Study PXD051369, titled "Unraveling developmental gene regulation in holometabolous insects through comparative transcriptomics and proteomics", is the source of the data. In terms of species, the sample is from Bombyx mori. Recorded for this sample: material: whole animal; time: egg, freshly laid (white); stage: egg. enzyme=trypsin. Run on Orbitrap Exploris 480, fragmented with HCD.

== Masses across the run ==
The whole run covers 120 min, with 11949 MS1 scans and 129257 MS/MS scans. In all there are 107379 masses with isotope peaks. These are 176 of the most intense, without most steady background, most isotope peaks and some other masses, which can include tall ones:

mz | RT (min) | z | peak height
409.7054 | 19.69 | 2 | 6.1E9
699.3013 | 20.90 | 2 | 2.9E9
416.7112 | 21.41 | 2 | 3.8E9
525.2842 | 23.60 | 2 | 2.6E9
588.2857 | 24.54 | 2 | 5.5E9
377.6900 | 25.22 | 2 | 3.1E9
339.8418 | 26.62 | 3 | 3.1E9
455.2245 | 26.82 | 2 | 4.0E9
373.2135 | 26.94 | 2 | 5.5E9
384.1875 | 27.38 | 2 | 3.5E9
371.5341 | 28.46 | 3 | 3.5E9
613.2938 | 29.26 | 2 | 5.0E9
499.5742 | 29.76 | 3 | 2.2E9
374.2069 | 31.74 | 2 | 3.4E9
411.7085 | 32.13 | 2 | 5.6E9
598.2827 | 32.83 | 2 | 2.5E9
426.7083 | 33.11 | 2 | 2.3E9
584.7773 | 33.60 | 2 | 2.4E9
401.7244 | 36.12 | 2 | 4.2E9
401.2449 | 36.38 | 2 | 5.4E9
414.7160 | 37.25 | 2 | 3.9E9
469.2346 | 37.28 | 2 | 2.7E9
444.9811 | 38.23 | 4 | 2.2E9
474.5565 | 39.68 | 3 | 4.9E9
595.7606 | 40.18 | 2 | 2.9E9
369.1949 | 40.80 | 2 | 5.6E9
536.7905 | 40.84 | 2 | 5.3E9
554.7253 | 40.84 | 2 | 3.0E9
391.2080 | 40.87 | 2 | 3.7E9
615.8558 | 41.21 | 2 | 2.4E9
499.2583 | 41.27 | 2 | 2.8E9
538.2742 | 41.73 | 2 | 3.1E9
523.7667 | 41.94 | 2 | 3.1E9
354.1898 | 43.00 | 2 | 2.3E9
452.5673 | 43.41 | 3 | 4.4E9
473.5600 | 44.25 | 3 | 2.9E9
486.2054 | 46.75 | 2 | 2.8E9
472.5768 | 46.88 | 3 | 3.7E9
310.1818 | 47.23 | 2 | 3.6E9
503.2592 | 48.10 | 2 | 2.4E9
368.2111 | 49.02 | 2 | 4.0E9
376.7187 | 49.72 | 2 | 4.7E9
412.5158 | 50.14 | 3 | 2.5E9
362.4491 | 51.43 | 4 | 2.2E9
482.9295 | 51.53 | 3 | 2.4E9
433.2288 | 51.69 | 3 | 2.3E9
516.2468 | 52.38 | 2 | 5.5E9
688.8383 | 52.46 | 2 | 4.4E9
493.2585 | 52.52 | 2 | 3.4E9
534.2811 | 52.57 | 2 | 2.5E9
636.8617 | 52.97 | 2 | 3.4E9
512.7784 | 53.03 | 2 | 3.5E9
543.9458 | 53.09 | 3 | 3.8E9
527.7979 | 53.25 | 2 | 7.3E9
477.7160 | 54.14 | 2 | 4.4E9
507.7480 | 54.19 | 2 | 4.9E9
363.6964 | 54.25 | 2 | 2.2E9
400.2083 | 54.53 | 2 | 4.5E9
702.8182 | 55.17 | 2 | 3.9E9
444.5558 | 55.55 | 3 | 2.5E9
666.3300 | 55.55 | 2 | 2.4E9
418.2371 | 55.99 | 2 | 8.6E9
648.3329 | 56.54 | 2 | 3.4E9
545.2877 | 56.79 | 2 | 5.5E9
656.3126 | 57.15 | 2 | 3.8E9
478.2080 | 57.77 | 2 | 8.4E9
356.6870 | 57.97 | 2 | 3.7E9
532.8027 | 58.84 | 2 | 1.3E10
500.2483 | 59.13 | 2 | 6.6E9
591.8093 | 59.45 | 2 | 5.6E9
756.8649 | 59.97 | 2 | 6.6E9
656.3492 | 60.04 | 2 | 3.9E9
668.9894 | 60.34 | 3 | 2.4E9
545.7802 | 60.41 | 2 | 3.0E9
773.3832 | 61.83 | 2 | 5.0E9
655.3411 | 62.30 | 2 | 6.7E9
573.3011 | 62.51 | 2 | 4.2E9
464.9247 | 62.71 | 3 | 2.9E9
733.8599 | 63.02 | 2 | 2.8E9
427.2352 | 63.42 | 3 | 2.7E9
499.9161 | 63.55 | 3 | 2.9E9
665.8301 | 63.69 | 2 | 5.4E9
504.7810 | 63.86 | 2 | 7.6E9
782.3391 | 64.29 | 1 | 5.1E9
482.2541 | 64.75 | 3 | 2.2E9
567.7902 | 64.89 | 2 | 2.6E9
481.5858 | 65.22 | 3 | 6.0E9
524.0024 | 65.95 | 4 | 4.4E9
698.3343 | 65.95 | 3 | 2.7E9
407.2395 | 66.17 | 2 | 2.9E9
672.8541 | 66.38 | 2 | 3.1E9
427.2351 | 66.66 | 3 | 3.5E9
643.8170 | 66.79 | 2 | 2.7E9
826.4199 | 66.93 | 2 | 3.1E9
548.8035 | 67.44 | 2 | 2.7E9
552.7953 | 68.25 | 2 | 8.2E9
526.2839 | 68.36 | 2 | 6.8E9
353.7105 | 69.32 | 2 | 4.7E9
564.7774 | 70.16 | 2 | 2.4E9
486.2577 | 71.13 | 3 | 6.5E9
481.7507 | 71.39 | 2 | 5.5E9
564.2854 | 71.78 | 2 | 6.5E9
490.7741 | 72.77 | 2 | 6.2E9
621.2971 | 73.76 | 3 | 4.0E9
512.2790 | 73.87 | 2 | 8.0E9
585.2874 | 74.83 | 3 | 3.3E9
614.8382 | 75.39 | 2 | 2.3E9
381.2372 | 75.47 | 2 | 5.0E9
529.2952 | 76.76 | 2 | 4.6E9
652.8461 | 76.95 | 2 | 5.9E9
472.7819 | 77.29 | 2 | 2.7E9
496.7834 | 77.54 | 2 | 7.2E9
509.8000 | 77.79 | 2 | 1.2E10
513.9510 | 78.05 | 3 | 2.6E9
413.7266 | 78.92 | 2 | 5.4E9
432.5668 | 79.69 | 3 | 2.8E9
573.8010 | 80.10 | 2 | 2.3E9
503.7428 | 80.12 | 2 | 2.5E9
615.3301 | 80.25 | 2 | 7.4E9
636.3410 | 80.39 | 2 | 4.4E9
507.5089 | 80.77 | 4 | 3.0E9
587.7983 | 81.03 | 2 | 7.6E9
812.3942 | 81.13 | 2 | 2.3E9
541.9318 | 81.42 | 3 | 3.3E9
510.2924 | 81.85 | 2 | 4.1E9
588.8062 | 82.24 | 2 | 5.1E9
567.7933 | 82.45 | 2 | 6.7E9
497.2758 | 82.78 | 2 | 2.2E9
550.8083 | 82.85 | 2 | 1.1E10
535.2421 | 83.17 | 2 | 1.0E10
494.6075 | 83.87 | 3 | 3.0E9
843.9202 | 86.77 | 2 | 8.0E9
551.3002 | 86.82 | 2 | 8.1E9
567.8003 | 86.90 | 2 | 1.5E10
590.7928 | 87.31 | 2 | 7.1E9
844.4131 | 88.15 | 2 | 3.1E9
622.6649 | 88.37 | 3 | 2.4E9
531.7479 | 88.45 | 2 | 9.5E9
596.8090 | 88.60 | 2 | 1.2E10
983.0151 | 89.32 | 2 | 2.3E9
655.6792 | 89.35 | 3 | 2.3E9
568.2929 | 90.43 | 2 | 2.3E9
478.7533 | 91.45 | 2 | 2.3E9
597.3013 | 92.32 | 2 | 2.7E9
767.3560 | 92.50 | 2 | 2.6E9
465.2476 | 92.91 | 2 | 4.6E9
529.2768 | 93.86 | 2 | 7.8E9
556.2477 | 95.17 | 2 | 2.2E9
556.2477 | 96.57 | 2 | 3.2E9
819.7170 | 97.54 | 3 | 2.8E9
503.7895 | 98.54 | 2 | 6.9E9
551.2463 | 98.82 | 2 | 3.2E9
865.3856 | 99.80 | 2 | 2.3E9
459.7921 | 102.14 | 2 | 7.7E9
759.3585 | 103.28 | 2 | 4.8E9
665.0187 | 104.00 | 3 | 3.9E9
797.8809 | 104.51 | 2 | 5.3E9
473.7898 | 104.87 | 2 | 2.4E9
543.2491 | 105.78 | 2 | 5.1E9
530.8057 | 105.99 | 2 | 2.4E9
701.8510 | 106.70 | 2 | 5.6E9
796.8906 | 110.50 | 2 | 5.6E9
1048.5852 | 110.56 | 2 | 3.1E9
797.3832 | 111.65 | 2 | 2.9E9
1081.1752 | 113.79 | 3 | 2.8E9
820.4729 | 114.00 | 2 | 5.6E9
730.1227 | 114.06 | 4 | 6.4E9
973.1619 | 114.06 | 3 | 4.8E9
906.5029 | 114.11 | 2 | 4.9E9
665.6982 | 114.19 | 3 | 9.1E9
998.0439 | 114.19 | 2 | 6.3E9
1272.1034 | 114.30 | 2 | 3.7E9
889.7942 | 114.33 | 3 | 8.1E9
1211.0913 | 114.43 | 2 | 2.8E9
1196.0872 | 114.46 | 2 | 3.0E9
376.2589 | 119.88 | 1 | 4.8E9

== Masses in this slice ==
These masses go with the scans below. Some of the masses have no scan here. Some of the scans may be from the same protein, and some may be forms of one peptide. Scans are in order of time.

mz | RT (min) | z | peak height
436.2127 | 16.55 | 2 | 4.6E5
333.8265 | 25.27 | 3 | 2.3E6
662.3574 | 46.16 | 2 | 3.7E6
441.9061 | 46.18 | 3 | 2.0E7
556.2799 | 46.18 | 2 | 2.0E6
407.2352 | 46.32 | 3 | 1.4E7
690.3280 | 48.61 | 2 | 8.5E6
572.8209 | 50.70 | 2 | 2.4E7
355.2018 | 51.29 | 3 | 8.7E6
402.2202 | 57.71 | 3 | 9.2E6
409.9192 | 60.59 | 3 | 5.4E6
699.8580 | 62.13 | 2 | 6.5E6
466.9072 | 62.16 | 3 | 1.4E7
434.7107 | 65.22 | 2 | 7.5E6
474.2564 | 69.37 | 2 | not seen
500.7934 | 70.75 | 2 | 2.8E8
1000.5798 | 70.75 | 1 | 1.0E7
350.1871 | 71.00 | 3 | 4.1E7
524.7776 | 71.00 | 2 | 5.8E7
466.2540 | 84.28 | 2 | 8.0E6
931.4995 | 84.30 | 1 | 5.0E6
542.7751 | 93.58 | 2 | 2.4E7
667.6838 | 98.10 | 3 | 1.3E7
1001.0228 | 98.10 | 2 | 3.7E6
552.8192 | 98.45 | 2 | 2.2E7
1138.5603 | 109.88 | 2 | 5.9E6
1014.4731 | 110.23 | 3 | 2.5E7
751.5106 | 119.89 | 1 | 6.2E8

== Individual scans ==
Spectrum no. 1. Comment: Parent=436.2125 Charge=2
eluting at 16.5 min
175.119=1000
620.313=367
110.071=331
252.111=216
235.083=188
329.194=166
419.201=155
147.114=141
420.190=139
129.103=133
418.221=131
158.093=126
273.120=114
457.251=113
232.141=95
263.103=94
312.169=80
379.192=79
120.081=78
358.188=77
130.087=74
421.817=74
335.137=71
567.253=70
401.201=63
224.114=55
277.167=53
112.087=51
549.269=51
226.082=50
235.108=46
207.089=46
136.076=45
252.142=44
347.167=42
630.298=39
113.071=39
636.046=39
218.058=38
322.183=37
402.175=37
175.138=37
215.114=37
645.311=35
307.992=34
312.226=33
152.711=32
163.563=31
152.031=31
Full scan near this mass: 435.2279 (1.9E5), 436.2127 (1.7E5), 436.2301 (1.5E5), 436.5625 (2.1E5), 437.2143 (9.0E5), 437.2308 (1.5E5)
Explained peaks: 110.071: immonium H; 112.087: immonium R-NH3; 136.076: immonium Y; 158.093: y1-NH3; 175.119: y1; 215.114: y2-NH3; 224.114: a2; 232.141: y2; 235.083: b2-NH3; 252.111: b2; 312.169: y3-NH3; 329.194: y3; 379.192: y6++; 457.251: y4; 620.313: y5
Peptide call: NHYQPGR (very strong, 99%)

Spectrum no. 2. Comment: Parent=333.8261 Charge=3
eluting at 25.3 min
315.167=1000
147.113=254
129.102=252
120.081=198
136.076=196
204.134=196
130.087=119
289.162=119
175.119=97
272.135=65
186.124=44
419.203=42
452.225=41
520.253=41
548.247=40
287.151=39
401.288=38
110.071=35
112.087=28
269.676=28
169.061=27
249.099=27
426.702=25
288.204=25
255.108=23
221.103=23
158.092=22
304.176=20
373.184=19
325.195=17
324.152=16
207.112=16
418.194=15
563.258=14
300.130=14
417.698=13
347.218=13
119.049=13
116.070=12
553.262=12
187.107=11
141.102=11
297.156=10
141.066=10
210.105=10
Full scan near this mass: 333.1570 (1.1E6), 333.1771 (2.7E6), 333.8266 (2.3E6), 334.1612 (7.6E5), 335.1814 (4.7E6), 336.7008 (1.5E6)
Explained peaks: 112.087: immonium R-NH3; 120.081: immonium F; 136.076: immonium Y; 158.092: y1-NH3; 175.119: y1; 210.105: b3++; 272.135: y2-NH3; 287.151: b2-NH3; 289.162: y2; 304.176: b2; 417.698: y6-H2O++; 419.203: b3; 426.702: y6++; 452.225: y3; 520.253: a4; 548.247: b4; 563.258: y4-H2O
Peptide call: FRDEYNR (very strong, 99%)

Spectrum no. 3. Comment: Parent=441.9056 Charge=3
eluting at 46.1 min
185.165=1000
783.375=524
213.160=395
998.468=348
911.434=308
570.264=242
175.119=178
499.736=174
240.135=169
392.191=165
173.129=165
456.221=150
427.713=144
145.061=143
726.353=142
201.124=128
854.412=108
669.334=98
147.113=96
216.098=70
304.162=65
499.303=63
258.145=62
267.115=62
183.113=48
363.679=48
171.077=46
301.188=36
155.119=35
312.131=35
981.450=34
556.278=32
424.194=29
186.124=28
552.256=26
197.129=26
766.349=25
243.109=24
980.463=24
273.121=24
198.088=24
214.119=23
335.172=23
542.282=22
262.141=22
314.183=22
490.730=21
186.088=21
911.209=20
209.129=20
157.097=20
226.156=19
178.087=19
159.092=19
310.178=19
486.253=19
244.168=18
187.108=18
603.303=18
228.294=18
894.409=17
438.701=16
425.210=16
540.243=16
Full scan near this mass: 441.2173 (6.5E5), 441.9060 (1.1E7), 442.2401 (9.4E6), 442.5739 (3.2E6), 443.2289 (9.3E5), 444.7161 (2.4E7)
Explained peaks: 145.061: SG internal; 157.097: GV internal; 173.129: LS-CO internal; 175.119: y1; 183.113: LS-H2O internal; 185.165: a2; 186.088: GAG internal; 198.088: SGA-H2O internal; 201.124: LS internal; 213.160: b2; 214.119: GGV internal; 216.098: SGA internal; 240.135: LSG-H2O internal; 243.109: GAGG internal; 258.145: LSG internal; 273.121: SGAG internal; 304.162: y2; 335.172: y5++; 363.679: y6++; 392.191: y7++; 424.194: y3-NH3; 427.713: y8++; 456.221: y9++; 490.730: y10-H2O++; 499.736: y10++; 552.256: y4-H2O; 556.278: y11++; 570.264: y4; 669.334: y5; 726.353: y6; 766.349: y7-NH3; 783.375: y7; 854.412: y8; 894.409: y9-NH3; 911.434: y9; 980.463: y10-H2O; 998.468: y10
Peptide call: IVLSGAGGVEHER (very strong, 99%)

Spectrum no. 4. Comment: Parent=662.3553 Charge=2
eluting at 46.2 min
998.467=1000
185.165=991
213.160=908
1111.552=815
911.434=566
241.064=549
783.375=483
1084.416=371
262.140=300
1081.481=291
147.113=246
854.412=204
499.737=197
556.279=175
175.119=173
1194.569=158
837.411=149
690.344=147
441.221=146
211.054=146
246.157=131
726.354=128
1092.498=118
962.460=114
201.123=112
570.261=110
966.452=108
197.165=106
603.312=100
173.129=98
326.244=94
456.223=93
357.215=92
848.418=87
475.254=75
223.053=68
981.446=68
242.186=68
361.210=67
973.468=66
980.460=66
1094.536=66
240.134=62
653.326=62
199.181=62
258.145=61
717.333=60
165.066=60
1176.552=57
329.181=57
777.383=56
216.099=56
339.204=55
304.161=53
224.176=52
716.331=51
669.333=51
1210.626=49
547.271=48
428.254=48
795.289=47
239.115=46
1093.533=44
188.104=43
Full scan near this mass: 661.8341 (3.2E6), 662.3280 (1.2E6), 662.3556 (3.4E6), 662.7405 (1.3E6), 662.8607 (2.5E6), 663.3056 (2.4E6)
The same neutral mass as scan 3, at another charge and at about the same time. The peaks in common include scan 3's y6, y7, y8, y9, y9++, y10, y10++ and y11++.
Explained peaks: 173.129: LS-CO internal; 175.119: y1; 185.165: a2; 201.123: LS internal; 213.160: b2; 216.099: SGA internal; 240.134: LSG-H2O internal; 258.145: LSG internal; 304.161: y2; 326.244: b3; 329.181: LSGA internal; 441.221: y3; 456.223: y9++; 499.737: y10++; 547.271: y11-H2O++; 556.279: y11++; 570.261: y4; 669.333: y5; 726.354: y6; 783.375: y7; 854.412: y8; 911.434: y9; 980.460: y10-H2O; 981.446: y10-NH3; 998.467: y10; 1093.533: y11-H2O; 1111.552: y11; 1210.626: y12
Peptide call: IVLSGAGGVEHER (very strong, 99%)
Probably co-isolated: KLDEFSGANVDK, 2+, precursor 661.83. Ions: 147.113: y1; 242.186: b2; 262.140: y2; 357.215: b3; 361.210: y3; 475.254: y4; 603.312: y6; 690.344: y7; 777.383: b7; 837.411: y8; 848.418: b8; 962.460: b9; 966.452: y9; 1081.481: y10; 1176.552: b11; 1194.569: y11

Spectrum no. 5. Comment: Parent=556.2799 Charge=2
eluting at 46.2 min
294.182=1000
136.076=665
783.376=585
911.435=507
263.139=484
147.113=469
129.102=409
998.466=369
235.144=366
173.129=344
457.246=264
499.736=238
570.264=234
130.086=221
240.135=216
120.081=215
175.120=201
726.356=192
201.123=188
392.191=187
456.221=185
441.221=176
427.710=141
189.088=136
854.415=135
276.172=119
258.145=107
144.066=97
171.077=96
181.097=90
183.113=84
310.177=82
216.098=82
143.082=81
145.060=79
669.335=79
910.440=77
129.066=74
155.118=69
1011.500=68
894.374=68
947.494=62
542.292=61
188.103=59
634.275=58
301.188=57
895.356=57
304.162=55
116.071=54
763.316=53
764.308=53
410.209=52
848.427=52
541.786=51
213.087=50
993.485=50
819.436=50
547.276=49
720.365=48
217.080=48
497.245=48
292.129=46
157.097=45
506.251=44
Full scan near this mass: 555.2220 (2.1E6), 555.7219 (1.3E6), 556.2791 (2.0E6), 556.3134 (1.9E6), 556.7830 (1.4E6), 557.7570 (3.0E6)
Compared with scan 3, the neutral mass is about 212.15 Da lighter. Recurring here: scan 3's y7, y7++, y8, y8++, y9, y9++, y10 and y10++.
Explained peaks: 129.066: GA internal; 129.102: GV-CO internal; 145.060: SG internal; 157.097: GV internal; 173.129: a2; 175.120: y1; 183.113: b2-H2O; 201.123: b2; 216.098: SGA internal; 240.135: b3-H2O; 258.145: b3; 304.162: y2; 392.191: y7++; 427.710: y8++; 441.221: y3; 456.221: y9++; 499.736: y10++; 542.292: b7; 547.276: precursor-H2O++; 570.264: y4; 669.335: y5; 726.356: y6; 783.376: y7; 854.415: y8; 911.435: y9; 998.466: y10
Peptide call: LSGAGGVEHER (very strong, 99%)

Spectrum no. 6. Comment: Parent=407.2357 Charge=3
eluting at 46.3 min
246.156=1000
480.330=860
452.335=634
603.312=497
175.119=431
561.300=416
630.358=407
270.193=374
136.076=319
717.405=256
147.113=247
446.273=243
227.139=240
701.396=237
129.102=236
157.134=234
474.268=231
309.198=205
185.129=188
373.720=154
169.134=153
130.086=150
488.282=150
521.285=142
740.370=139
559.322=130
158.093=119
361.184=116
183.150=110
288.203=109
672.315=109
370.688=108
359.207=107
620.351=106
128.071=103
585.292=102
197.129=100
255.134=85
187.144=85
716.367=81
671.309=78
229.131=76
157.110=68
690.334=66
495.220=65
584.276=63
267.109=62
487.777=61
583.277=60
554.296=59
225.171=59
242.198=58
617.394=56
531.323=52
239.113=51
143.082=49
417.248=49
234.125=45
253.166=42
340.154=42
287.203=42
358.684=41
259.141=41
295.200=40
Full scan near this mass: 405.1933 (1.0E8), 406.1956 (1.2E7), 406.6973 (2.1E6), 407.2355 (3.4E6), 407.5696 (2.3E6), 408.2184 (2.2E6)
Explained peaks: 157.110: y1-H2O; 158.093: y1-NH3; 175.119: y1; 229.131: y2-NH3; 239.113: HE-CO internal; 242.198: a2; 246.156: y2; 253.166: b2-NH3; 267.109: HE internal; 270.193: b2; 309.198: b5++; 361.184: y3; 370.688: y6++; 373.720: b6++; 452.335: a4; 474.268: y4; 480.330: b4; 487.777: b8++; 495.220: HELD internal; 603.312: y5; 617.394: b5; 740.370: y6
Peptide call: RIPIHELDAR (very strong, 99%)

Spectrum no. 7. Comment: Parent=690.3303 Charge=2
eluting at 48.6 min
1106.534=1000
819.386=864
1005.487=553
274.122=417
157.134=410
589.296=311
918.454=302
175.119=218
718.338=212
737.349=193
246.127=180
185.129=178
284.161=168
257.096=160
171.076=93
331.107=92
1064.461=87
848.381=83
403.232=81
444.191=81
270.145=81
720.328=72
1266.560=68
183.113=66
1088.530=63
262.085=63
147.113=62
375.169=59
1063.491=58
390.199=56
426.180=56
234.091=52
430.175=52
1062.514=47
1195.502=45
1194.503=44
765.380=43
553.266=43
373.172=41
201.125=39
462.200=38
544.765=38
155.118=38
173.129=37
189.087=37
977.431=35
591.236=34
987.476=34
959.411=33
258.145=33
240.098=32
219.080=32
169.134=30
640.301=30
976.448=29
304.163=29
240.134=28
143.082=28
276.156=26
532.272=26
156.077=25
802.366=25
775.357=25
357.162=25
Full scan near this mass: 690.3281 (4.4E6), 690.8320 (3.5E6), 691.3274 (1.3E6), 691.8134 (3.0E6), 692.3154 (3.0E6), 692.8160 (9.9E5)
Explained peaks: 171.076: TS-H2O internal; 173.129: VT-CO internal; 175.119: y1; 183.113: VT-H2O internal; 189.087: TS internal; 201.125: VT internal; 234.091: C[Carbamidomethyl]T-CO internal; 246.127: a2; 262.085: C[Carbamidomethyl]T internal; 274.122: b2; 304.163: y2; 357.162: b3-H2O; 375.169: b3; 403.232: y3; 444.191: b4-H2O; 462.200: b4; 532.272: y4; 544.765: y10-H2O++; 589.296: y5; 718.338: y6; 802.366: y7-NH3; 819.386: y7; 848.381: b8; 918.454: y8; 959.411: b9-H2O; 977.431: b9; 987.476: y9-H2O; 1005.487: y9; 1088.530: y10-H2O; 1106.534: y10; 1266.560: y11
Peptide call: LC[Carbamidomethyl]TSVTEGEVER (very strong, 99%)

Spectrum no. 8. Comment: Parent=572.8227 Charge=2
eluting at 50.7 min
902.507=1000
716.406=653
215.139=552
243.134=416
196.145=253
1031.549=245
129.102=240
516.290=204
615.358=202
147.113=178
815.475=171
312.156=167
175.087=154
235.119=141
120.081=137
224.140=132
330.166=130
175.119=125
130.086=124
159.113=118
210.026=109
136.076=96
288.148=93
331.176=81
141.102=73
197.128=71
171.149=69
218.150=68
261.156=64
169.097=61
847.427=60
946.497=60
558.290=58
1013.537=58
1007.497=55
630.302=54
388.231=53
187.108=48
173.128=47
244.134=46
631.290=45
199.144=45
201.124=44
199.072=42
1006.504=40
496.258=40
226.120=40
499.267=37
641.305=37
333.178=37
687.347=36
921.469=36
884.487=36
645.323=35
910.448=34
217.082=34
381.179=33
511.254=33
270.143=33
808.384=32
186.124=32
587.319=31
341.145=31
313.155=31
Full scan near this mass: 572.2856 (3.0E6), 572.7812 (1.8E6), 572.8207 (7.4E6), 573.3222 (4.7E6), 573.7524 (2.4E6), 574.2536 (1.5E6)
Explained peaks: 159.113: SV-CO internal; 169.097: SV-H2O internal; 173.128: VT-CO internal; 175.119: y1; 187.108: SV internal; 199.072: ES-H2O internal; 201.124: VT internal; 215.139: a2; 217.082: ES internal; 243.134: b2; 312.156: b3-H2O; 330.166: b3; 388.231: y3; 499.267: y4-NH3; 516.290: y4; 615.358: y5; 716.406: y6; 815.475: y7; 902.507: y8; 1013.537: y9-H2O; 1031.549: y9
Peptide call: IESVTVQNVR (very strong, 99%)

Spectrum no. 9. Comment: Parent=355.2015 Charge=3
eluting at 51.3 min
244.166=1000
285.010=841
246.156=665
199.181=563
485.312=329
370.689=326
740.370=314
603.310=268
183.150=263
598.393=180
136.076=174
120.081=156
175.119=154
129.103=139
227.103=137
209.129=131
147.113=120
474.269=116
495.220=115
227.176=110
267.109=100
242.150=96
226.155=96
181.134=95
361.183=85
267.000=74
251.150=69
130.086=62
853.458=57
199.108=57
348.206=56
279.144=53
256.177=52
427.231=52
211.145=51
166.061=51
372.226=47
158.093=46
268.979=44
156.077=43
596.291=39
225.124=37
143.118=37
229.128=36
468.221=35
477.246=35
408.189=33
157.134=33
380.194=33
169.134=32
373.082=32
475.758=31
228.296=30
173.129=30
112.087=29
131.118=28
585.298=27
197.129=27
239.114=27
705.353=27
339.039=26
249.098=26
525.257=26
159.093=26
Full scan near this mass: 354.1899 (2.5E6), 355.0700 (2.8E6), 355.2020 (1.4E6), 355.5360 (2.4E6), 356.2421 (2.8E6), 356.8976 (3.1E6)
Relative to scan 6, this peptide measures about 156.10 Da lighter. Shared peaks include that scan's y1, y2, y3, y4, y5, y6 and y6++.
Explained peaks: 112.087: immonium R-NH3; 158.093: y1-NH3; 175.119: y1; 183.150: a2; 211.145: b2; 229.128: y2-NH3; 246.156: y2; 348.206: PIH internal; 361.183: y3; 370.689: y6++; 380.194: IHE internal; 427.231: y7++; 474.269: y4; 475.758: y8++; 477.246: PIHE internal; 495.220: HELD internal; 585.298: y5-H2O; 603.310: y5; 740.370: y6; 853.458: y7
Peptide call: IPIHELDAR (very strong, 99%)

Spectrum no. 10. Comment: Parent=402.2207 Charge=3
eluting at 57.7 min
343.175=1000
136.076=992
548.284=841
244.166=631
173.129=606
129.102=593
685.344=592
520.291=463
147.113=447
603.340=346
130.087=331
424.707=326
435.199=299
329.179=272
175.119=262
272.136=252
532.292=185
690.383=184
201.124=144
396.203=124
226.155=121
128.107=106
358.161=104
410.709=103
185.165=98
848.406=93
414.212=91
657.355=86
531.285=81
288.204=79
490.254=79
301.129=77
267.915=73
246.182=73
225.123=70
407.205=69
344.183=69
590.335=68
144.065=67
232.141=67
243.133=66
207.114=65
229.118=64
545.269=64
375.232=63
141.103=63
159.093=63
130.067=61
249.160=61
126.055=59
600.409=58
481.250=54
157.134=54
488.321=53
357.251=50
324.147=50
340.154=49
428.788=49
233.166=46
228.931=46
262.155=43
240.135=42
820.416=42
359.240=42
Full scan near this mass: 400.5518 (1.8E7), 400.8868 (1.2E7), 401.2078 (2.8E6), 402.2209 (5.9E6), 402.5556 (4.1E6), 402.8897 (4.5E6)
Explained peaks: 129.102: y1-H2O; 130.087: y1-NH3; 136.076: immonium Y; 147.113: y1; 226.155: y2-H2O; 244.166: y2; 272.136: b2; 301.129: HY internal; 343.175: b5++; 357.251: y3; 407.205: a3; 414.212: YLH internal; 424.707: b6++; 435.199: b3; 481.250: b7++; 520.291: a4; 548.284: b4; 685.344: b5; 820.416: a6; 848.406: b6
Peptide call: RDYLHYLPK (very strong, 99%)

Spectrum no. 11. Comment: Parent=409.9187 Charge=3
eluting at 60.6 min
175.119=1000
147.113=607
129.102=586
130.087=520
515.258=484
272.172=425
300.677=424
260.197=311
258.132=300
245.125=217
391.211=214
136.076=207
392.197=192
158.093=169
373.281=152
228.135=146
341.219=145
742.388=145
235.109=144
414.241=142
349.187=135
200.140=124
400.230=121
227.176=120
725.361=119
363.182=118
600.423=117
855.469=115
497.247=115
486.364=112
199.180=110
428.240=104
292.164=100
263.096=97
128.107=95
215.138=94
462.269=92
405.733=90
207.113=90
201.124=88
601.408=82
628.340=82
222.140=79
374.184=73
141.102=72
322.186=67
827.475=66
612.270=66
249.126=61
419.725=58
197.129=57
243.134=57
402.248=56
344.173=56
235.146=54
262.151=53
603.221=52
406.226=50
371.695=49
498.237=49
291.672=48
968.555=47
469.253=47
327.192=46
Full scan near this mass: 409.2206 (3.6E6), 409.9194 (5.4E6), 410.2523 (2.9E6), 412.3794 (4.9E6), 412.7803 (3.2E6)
Explained peaks: 129.102: y1-H2O; 130.087: y1-NH3; 147.113: y1; 249.126: b4-H2O++; 258.132: b4++; 260.197: y2; 341.219: INL internal; 363.182: b6-NH3++; 371.695: b6++; 373.281: y3; 400.230: b3; 419.725: b7-NH3++; 428.240: b7++; 486.364: y4; 497.247: b4-H2O; 498.237: b4-NH3; 515.258: b4; 628.340: b5; 725.361: b6-NH3; 742.388: b6; 827.475: a7; 855.469: b7; 968.555: b8
Peptide call: RKDDINLLLK (very strong, 99%)

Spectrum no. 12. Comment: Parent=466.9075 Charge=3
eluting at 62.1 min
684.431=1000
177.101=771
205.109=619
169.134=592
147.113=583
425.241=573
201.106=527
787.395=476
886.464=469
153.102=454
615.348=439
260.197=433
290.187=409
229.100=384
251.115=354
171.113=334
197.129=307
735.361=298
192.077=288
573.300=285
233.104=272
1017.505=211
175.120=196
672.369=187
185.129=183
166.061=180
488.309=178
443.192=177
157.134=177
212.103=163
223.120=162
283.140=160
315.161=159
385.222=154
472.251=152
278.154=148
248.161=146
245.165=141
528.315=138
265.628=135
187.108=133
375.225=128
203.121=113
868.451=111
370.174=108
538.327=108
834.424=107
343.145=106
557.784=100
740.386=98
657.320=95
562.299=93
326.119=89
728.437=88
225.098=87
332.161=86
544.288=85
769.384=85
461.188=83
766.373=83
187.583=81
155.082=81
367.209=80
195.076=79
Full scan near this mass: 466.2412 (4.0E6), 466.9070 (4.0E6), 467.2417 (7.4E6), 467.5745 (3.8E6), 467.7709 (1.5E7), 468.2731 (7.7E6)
Explained peaks: 147.113: y1; 153.102: b2-H2O; 171.113: b2; 248.161: y2; 343.145: NPM internal; 367.209: y3-H2O; 385.222: y3; 472.251: y4; 557.784: y10++; 573.300: y5; 672.369: y6; 769.384: y7-H2O; 787.395: y7; 868.451: y8-H2O; 886.464: y8; 1017.505: y9
Peptide call: GLNPMVDVTSHTK (very strong, 99%)

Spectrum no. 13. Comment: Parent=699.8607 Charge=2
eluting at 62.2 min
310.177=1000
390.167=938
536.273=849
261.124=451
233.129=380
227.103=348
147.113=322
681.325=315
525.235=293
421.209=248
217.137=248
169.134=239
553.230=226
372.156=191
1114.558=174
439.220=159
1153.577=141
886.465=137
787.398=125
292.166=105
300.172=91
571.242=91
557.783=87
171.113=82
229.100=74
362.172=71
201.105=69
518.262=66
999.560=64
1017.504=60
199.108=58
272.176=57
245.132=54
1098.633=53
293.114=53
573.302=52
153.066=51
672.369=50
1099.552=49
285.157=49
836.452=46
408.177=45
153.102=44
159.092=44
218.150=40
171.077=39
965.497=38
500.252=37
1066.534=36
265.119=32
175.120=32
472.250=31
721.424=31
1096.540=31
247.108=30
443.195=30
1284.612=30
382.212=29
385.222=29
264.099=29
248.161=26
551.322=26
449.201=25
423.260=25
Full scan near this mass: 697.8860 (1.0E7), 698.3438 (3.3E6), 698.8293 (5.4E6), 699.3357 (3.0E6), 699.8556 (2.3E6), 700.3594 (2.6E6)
The same neutral mass as scan 12, at another charge and at about the same time. The peaks in common include scan 12's y3, y4, y5, y6, y7, y8, y9 and y10++.
Explained peaks: 147.113: y1; 153.102: b2-H2O; 171.113: b2; 248.161: y2; 285.157: b3; 382.212: b4; 385.222: y3; 472.250: y4; 500.252: y9-H2O++; 557.783: y10++; 573.302: y5; 672.369: y6; 787.398: y7; 886.465: y8; 1017.504: y9; 1096.540: y10-H2O; 1114.558: y10
Peptide call: GLNPMVDVTSHTK (strong, 90%)

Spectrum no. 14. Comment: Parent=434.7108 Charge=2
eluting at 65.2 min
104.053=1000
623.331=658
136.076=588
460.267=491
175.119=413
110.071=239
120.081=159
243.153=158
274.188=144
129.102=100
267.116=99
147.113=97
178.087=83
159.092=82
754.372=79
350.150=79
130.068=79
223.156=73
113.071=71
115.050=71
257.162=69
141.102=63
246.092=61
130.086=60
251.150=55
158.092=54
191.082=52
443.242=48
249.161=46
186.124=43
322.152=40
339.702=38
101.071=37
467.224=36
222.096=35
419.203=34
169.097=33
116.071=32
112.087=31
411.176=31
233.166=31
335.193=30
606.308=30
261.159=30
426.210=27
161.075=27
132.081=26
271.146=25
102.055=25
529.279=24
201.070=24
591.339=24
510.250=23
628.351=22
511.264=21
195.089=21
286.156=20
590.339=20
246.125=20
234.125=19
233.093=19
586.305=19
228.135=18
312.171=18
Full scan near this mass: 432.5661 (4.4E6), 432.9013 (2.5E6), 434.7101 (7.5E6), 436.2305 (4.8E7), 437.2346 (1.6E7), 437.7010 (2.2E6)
Explained peaks: 104.053: immonium M; 112.087: immonium R-NH3; 115.050: b2; 136.076: immonium Y; 158.092: y1-NH3; 159.092: immonium W; 175.119: y1; 246.092: b3; 257.162: y2-NH3; 274.188: y2; 286.156: WV internal; 312.171: y4++; 350.150: YW internal; 443.242: y3-NH3; 460.267: y3; 606.308: y4-NH3; 623.331: y4; 754.372: y5
Peptide call: GGMYWVR (very strong, 98%)

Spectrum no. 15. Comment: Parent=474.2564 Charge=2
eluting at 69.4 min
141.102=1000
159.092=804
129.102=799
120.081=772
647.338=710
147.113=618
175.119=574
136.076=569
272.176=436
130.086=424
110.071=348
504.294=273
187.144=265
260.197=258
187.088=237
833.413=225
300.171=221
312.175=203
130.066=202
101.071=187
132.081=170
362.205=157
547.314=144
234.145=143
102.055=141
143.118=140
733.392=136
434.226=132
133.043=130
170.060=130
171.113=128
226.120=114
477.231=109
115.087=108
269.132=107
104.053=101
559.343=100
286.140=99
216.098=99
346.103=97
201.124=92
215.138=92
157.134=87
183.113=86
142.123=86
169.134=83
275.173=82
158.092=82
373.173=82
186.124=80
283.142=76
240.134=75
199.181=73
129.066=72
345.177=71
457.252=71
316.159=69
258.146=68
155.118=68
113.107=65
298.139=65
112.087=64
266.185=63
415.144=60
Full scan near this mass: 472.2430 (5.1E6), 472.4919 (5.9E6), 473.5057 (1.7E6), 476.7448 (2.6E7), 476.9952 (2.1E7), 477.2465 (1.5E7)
Explained peaks: 101.071: immonium Q; 129.102: y1-H2O; 130.086: y1-NH3; 147.113: y1; 159.092: immonium W; 258.146: y2-NH3; 272.176: a2; 275.173: y2; 286.140: GLD internal; 300.171: b2; 345.177: y3-NH3; 362.205: y3; 373.173: GLDS internal; 477.231: y4; 647.338: y6; 833.413: y7
Peptide call: LWGLDSQK at M+1 (very strong, 99%)

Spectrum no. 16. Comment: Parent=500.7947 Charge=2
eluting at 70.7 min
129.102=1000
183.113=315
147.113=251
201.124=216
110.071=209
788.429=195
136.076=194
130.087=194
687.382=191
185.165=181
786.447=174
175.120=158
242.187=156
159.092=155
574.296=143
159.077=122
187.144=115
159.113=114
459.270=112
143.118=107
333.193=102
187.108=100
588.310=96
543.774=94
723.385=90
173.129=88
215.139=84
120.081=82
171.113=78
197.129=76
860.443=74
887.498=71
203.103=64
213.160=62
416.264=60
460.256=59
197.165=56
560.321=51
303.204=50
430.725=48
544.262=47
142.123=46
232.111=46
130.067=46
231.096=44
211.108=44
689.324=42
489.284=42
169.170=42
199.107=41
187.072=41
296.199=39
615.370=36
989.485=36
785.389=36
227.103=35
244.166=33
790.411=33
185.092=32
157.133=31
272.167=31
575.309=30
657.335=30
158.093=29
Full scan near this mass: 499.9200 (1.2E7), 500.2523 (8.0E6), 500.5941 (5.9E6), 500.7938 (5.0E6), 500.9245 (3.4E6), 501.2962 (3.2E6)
Explained peaks: 158.093: y1-NH3; 175.120: y1; 187.144: a2; 197.129: b2-H2O; 215.139: b2; 296.199: b3-H2O; 459.270: y4; 574.296: y5; 687.382: y6; 786.447: y7; 887.498: y8
Peptide call: LTVLDNGLR (very strong, 99%)

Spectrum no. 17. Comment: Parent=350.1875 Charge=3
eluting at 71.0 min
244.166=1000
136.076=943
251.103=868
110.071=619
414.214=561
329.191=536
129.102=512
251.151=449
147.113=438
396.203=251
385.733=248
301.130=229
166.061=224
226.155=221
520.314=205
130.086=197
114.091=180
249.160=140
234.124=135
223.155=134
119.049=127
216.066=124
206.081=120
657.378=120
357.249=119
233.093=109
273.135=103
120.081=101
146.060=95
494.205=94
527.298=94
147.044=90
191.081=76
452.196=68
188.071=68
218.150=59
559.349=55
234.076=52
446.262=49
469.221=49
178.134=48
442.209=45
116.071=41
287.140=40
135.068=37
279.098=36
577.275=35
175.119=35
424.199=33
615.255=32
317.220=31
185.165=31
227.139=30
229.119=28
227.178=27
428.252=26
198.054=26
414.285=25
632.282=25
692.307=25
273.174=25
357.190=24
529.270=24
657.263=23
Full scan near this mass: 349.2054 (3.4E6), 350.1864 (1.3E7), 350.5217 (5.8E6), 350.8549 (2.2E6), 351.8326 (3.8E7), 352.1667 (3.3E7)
Relative to scan 10, the neutral mass is about 156.10 Da lighter. The peaks in common include scan 10's y1, y2 and y3. Moved by the same mass: that scan's b3 to 279.098 (b2 here), b6 to 692.307 (b5 here).
Explained peaks: 110.071: immonium H; 129.102: y1-H2O; 130.086: y1-NH3; 136.076: immonium Y; 147.113: y1; 223.155: LH-CO internal; 226.155: y2-H2O; 227.139: y2-NH3; 244.166: y2; 251.103: a2; 251.151: LH internal; 273.135: HY-CO internal; 279.098: b2; 301.130: HY internal; 329.191: y5++; 357.249: y3; 385.733: y6++; 414.214: YLH internal; 520.314: y4; 527.298: LHYL internal; 577.275: YLHY internal; 657.378: y5; 692.307: b5
Peptide call: DYLHYLPK (very strong, 99%)

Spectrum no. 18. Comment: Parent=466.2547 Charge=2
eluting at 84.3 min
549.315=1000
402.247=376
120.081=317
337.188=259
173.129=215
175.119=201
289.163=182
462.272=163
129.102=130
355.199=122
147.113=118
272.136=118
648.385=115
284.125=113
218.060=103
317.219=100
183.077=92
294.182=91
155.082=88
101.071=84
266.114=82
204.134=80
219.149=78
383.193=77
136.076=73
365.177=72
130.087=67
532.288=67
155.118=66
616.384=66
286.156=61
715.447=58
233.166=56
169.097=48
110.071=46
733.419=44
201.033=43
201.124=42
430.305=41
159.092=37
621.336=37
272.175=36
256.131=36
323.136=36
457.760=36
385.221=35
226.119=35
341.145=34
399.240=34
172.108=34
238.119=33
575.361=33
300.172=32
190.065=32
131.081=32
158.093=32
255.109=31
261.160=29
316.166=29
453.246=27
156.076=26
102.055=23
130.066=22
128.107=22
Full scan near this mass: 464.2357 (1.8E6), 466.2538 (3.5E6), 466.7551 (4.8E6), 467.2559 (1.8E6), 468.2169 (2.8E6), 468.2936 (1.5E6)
Explained peaks: 101.071: immonium Q; 120.081: immonium F; 155.082: a2; 158.093: y1-NH3; 173.129: TV-CO internal; 175.119: y1; 183.077: b2; 201.124: TV internal; 233.166: FL-CO internal; 256.131: a3; 261.160: FL internal; 266.114: b3-H2O; 272.136: y2-NH3; 284.125: b3; 289.163: y2; 355.199: a4; 383.193: b4; 385.221: y3-NH3; 402.247: y3; 532.288: y4-NH3; 549.315: y4; 648.385: y5
Peptide call: [Gln->pyro-Glu]-QATVFLNR (very strong, 99%)
Probably co-isolated: GC[Carbamidomethyl]VWILGK, 2+, precursor 466.76. Ions: 147.113: y1; 204.134: y2; 218.060: b2; 317.219: y3; 430.305: y4; 616.384: y5; 715.447: y6

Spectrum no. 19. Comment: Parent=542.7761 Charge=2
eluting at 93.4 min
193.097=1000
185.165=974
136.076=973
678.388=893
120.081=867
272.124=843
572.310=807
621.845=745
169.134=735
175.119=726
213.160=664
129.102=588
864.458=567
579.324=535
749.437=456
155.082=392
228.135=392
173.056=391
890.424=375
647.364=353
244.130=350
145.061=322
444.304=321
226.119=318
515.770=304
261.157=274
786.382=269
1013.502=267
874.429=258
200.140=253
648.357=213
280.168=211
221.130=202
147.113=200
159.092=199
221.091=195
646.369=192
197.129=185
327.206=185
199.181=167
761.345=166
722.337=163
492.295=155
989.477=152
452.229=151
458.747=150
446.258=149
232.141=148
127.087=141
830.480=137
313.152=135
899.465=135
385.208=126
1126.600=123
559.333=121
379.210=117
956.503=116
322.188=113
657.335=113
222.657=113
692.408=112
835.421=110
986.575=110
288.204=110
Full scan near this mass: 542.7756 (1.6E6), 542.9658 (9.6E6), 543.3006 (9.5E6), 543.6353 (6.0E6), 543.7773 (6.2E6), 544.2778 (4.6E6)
Explained peaks: 120.081: immonium F; 136.076: immonium Y; 175.119: y1; 193.097: a2; 221.091: b2; 232.141: y2; 379.210: y3; 492.295: y4; 579.324: y5; 692.408: y6; 749.437: y7; 864.458: y8
Peptide call: GYDGLSLFGR (very strong, 99%)
Probably co-isolated: DGVLVINIEDDRIR, 3+, precursor 542.97. Ions: 173.056: b2; 272.124: b3; 288.204: y2; 385.208: b4; 444.304: y3; 559.333: y4

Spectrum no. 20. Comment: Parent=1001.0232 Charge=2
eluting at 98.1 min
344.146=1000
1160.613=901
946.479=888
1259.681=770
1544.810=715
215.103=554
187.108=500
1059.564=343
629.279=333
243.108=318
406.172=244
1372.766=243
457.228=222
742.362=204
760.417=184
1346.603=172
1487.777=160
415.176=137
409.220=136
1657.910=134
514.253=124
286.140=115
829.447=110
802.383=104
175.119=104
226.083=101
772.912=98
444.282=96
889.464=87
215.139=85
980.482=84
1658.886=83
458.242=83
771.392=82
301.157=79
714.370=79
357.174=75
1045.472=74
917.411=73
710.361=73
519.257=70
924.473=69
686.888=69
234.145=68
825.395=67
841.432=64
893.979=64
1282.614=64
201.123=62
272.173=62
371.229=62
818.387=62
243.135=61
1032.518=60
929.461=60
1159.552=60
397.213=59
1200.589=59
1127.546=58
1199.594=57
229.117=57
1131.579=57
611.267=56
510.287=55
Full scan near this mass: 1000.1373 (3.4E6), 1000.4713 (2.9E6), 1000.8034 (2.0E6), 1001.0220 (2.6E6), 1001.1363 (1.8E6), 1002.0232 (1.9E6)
Explained peaks: 187.108: a2; 201.123: VT internal; 215.103: b2; 215.139: TI internal; 229.117: VE internal; 234.145: y2; 243.135: EI internal; 286.140: IGD internal; 344.146: b3; 371.229: VTIG internal; 444.282: y4; 457.228: b4; 514.253: b5; 611.267: b6-H2O; 629.279: b6; 686.888: y12++; 714.370: a7; 742.362: b7; 760.417: y6; 772.912: y14++; 829.447: y15++; 841.432: b8; 889.464: y7; 893.979: y16++; 924.473: b9-H2O; 929.461: y8-NH3; 946.479: y8; 1059.564: y9; 1160.613: y10; 1259.681: y11; 1372.766: y12; 1487.777: y13; 1544.810: y14; 1657.910: y15
Peptide call: DVEIGDIVTIGEC[Carbamidomethyl]RPLSK (very strong, 99%)

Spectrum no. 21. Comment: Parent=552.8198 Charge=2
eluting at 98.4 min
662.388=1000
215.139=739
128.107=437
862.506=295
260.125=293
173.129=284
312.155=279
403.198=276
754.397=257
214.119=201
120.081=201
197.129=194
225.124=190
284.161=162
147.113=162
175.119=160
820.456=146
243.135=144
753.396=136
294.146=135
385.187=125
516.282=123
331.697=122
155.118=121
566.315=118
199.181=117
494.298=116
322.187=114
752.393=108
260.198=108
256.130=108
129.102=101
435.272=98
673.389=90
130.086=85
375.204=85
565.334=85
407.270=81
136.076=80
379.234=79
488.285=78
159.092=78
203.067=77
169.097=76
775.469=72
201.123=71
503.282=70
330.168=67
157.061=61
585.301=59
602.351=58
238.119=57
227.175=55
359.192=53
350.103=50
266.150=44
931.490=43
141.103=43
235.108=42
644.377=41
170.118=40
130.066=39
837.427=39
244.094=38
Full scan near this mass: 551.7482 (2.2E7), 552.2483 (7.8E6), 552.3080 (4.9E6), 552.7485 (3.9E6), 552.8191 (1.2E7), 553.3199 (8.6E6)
Explained peaks: 120.081: immonium F; 129.102: y1-H2O; 130.086: y1-NH3; 141.103: PA-CO internal; 147.113: y1; 169.097: PA internal; 173.129: LS-CO internal; 201.123: LS internal; 215.139: a2; 225.124: b2-H2O; 235.108: SF internal; 238.119: PAS-H2O internal; 243.135: b2; 256.130: PAS internal; 260.198: y2; 312.155: b3-H2O; 330.168: b3; 331.697: y6++; 379.234: y7-H2O++; 403.198: PASF internal; 407.270: y3; 494.298: y4; 516.282: PASFI internal; 565.334: y5; 644.377: y6-H2O; 662.388: y6; 775.469: y7; 862.506: y8
Peptide call: ELSLPASFIK (very strong, 99%)
Probably co-isolated: SDM[Oxidation]WMIFR, 2+, precursor 551.25. Ions: 175.119: y1; 203.067: b2; 322.187: y2; 350.103: b3; 435.272: y3; 566.315: y4; 752.393: y5

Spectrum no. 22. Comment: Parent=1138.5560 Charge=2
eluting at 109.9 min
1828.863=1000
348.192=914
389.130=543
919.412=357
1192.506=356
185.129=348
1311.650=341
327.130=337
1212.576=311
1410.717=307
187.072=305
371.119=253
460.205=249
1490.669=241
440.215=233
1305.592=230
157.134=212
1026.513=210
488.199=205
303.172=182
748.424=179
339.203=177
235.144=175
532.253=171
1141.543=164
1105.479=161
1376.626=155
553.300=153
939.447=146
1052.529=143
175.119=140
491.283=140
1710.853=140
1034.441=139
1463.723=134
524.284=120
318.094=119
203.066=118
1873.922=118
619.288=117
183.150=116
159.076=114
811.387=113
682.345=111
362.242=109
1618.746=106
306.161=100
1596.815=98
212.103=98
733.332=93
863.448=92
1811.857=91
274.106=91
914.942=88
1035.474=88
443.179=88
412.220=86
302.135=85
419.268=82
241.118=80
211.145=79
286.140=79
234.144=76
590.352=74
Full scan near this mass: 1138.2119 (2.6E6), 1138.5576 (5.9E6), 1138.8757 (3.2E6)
Explained peaks: 157.134: a2; 159.076: SA internal; 175.119: y1; 183.150: PL-CO internal; 185.129: b2; 187.072: AD internal; 211.145: PL internal; 274.106: SAD internal; 306.161: y2; 339.203: PLQ internal; 348.192: b3; 524.284: PLQNA internal; 532.253: y4; 619.288: y5; 733.332: y6; 914.942: y16++; 919.412: y7; 1034.441: y8; 1105.479: y9; 1192.506: y10; 1305.592: y11; 1376.626: y12; 1490.669: y13; 1618.746: y14; 1811.857: y16-NH3; 1828.863: y16
Peptide call: AIYVPLQNALSADWNSPEMR at M+1 (strong, 90%)

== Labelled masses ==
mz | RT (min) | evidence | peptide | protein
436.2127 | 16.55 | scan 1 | NHYQPGR | Mitochondrial-processing peptidase subunit beta (A0A8R2GE06)
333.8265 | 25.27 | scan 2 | FRDEYNR | SUMO-1 activating enzyme (Q1HPK7)
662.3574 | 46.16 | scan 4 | IVLSGAGGVEHER | Mitochondrial-processing peptidase subunit beta (A0A8R2GE06)
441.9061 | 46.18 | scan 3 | IVLSGAGGVEHER | Mitochondrial-processing peptidase subunit beta (A0A8R2GE06)
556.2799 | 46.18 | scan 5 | LSGAGGVEHER | Mitochondrial-processing peptidase subunit beta (A0A8R2GE06)
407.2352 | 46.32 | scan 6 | RIPIHELDAR | Mitochondrial-processing peptidase subunit beta (A0A8R2GE06)
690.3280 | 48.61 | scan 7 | LC[Carbamidomethyl]TSVTEGEVER | Mitochondrial-processing peptidase subunit beta (A0A8R2GE06)
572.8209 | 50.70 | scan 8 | IESVTVQNVR | Mitochondrial-processing peptidase subunit beta (A0A8R2GE06)
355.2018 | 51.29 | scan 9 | IPIHELDAR | Mitochondrial-processing peptidase subunit beta (A0A8R2GE06)
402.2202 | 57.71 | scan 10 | RDYLHYLPK | S11
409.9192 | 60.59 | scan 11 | RKDDINLLLK | SUMO-1 activating enzyme (Q1HPK7)
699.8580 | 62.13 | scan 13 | GLNPMVDVTSHTK | SUMO-1 activating enzyme (Q1HPK7)
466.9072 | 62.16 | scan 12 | GLNPMVDVTSHTK | SUMO-1 activating enzyme (Q1HPK7)
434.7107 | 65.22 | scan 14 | GGMYWVR | Mitochondrial-processing peptidase subunit beta (A0A8R2GE06)
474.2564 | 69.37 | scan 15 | LWGLDSQK at M+1 | SUMO-1 activating enzyme (Q1HPK7)
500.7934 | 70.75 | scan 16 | LTVLDNGLR | Mitochondrial-processing peptidase subunit beta (A0A8R2GE06)
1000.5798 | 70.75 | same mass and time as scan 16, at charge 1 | LTVLDNGLR | Mitochondrial-processing peptidase subunit beta (A0A8R2GE06)
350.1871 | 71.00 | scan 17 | DYLHYLPK | S11
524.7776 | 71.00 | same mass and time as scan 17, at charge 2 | DYLHYLPK | S11
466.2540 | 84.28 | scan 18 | [Gln->pyro-Glu]-QATVFLNR | S11
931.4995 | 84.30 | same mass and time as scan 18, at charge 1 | [Gln->pyro-Glu]-QATVFLNR | S11
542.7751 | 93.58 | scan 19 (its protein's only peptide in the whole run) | GYDGLSLFGR | BmCho-2 (rests on one peptide)
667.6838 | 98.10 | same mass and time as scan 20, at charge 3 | DVEIGDIVTIGEC[Carbamidomethyl]RPLSK | S11
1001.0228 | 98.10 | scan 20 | DVEIGDIVTIGEC[Carbamidomethyl]RPLSK | S11
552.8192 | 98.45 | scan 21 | ELSLPASFIK | SUMO-1 activating enzyme (Q1HPK7)
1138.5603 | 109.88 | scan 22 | AIYVPLQNALSADWNSPEMR at M+1 | SUMO-1 activating enzyme (Q1HPK7)
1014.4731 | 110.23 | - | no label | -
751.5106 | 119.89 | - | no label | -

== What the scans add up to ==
- Scans 1, 3, 4, 5, 6, 7, 8, 9, 14 and 16: 9 peptides of Mitochondrial-processing peptidase subunit beta (A0A8R2GE06). These scans cover residues 39-47, 211-230, 365-376, 409-428 and 459-465 of its 466 residues.
- Scans 2, 11, 12, 13, 15, 21 and 22: 6 peptides of SUMO-1 activating enzyme (733026, Q1HPK7). These scans cover residues 23-30, 99-111, 205-224, 243-249, 256-265 and 273-282 of its 339 residues.
- Scans 10, 17, 18 and 20: 4 peptides of Small ribosomal subunit protein uS17 (S11, Q66SW3). These scans cover residues 12-19, 84-92 and 113-130 of its 152 residues.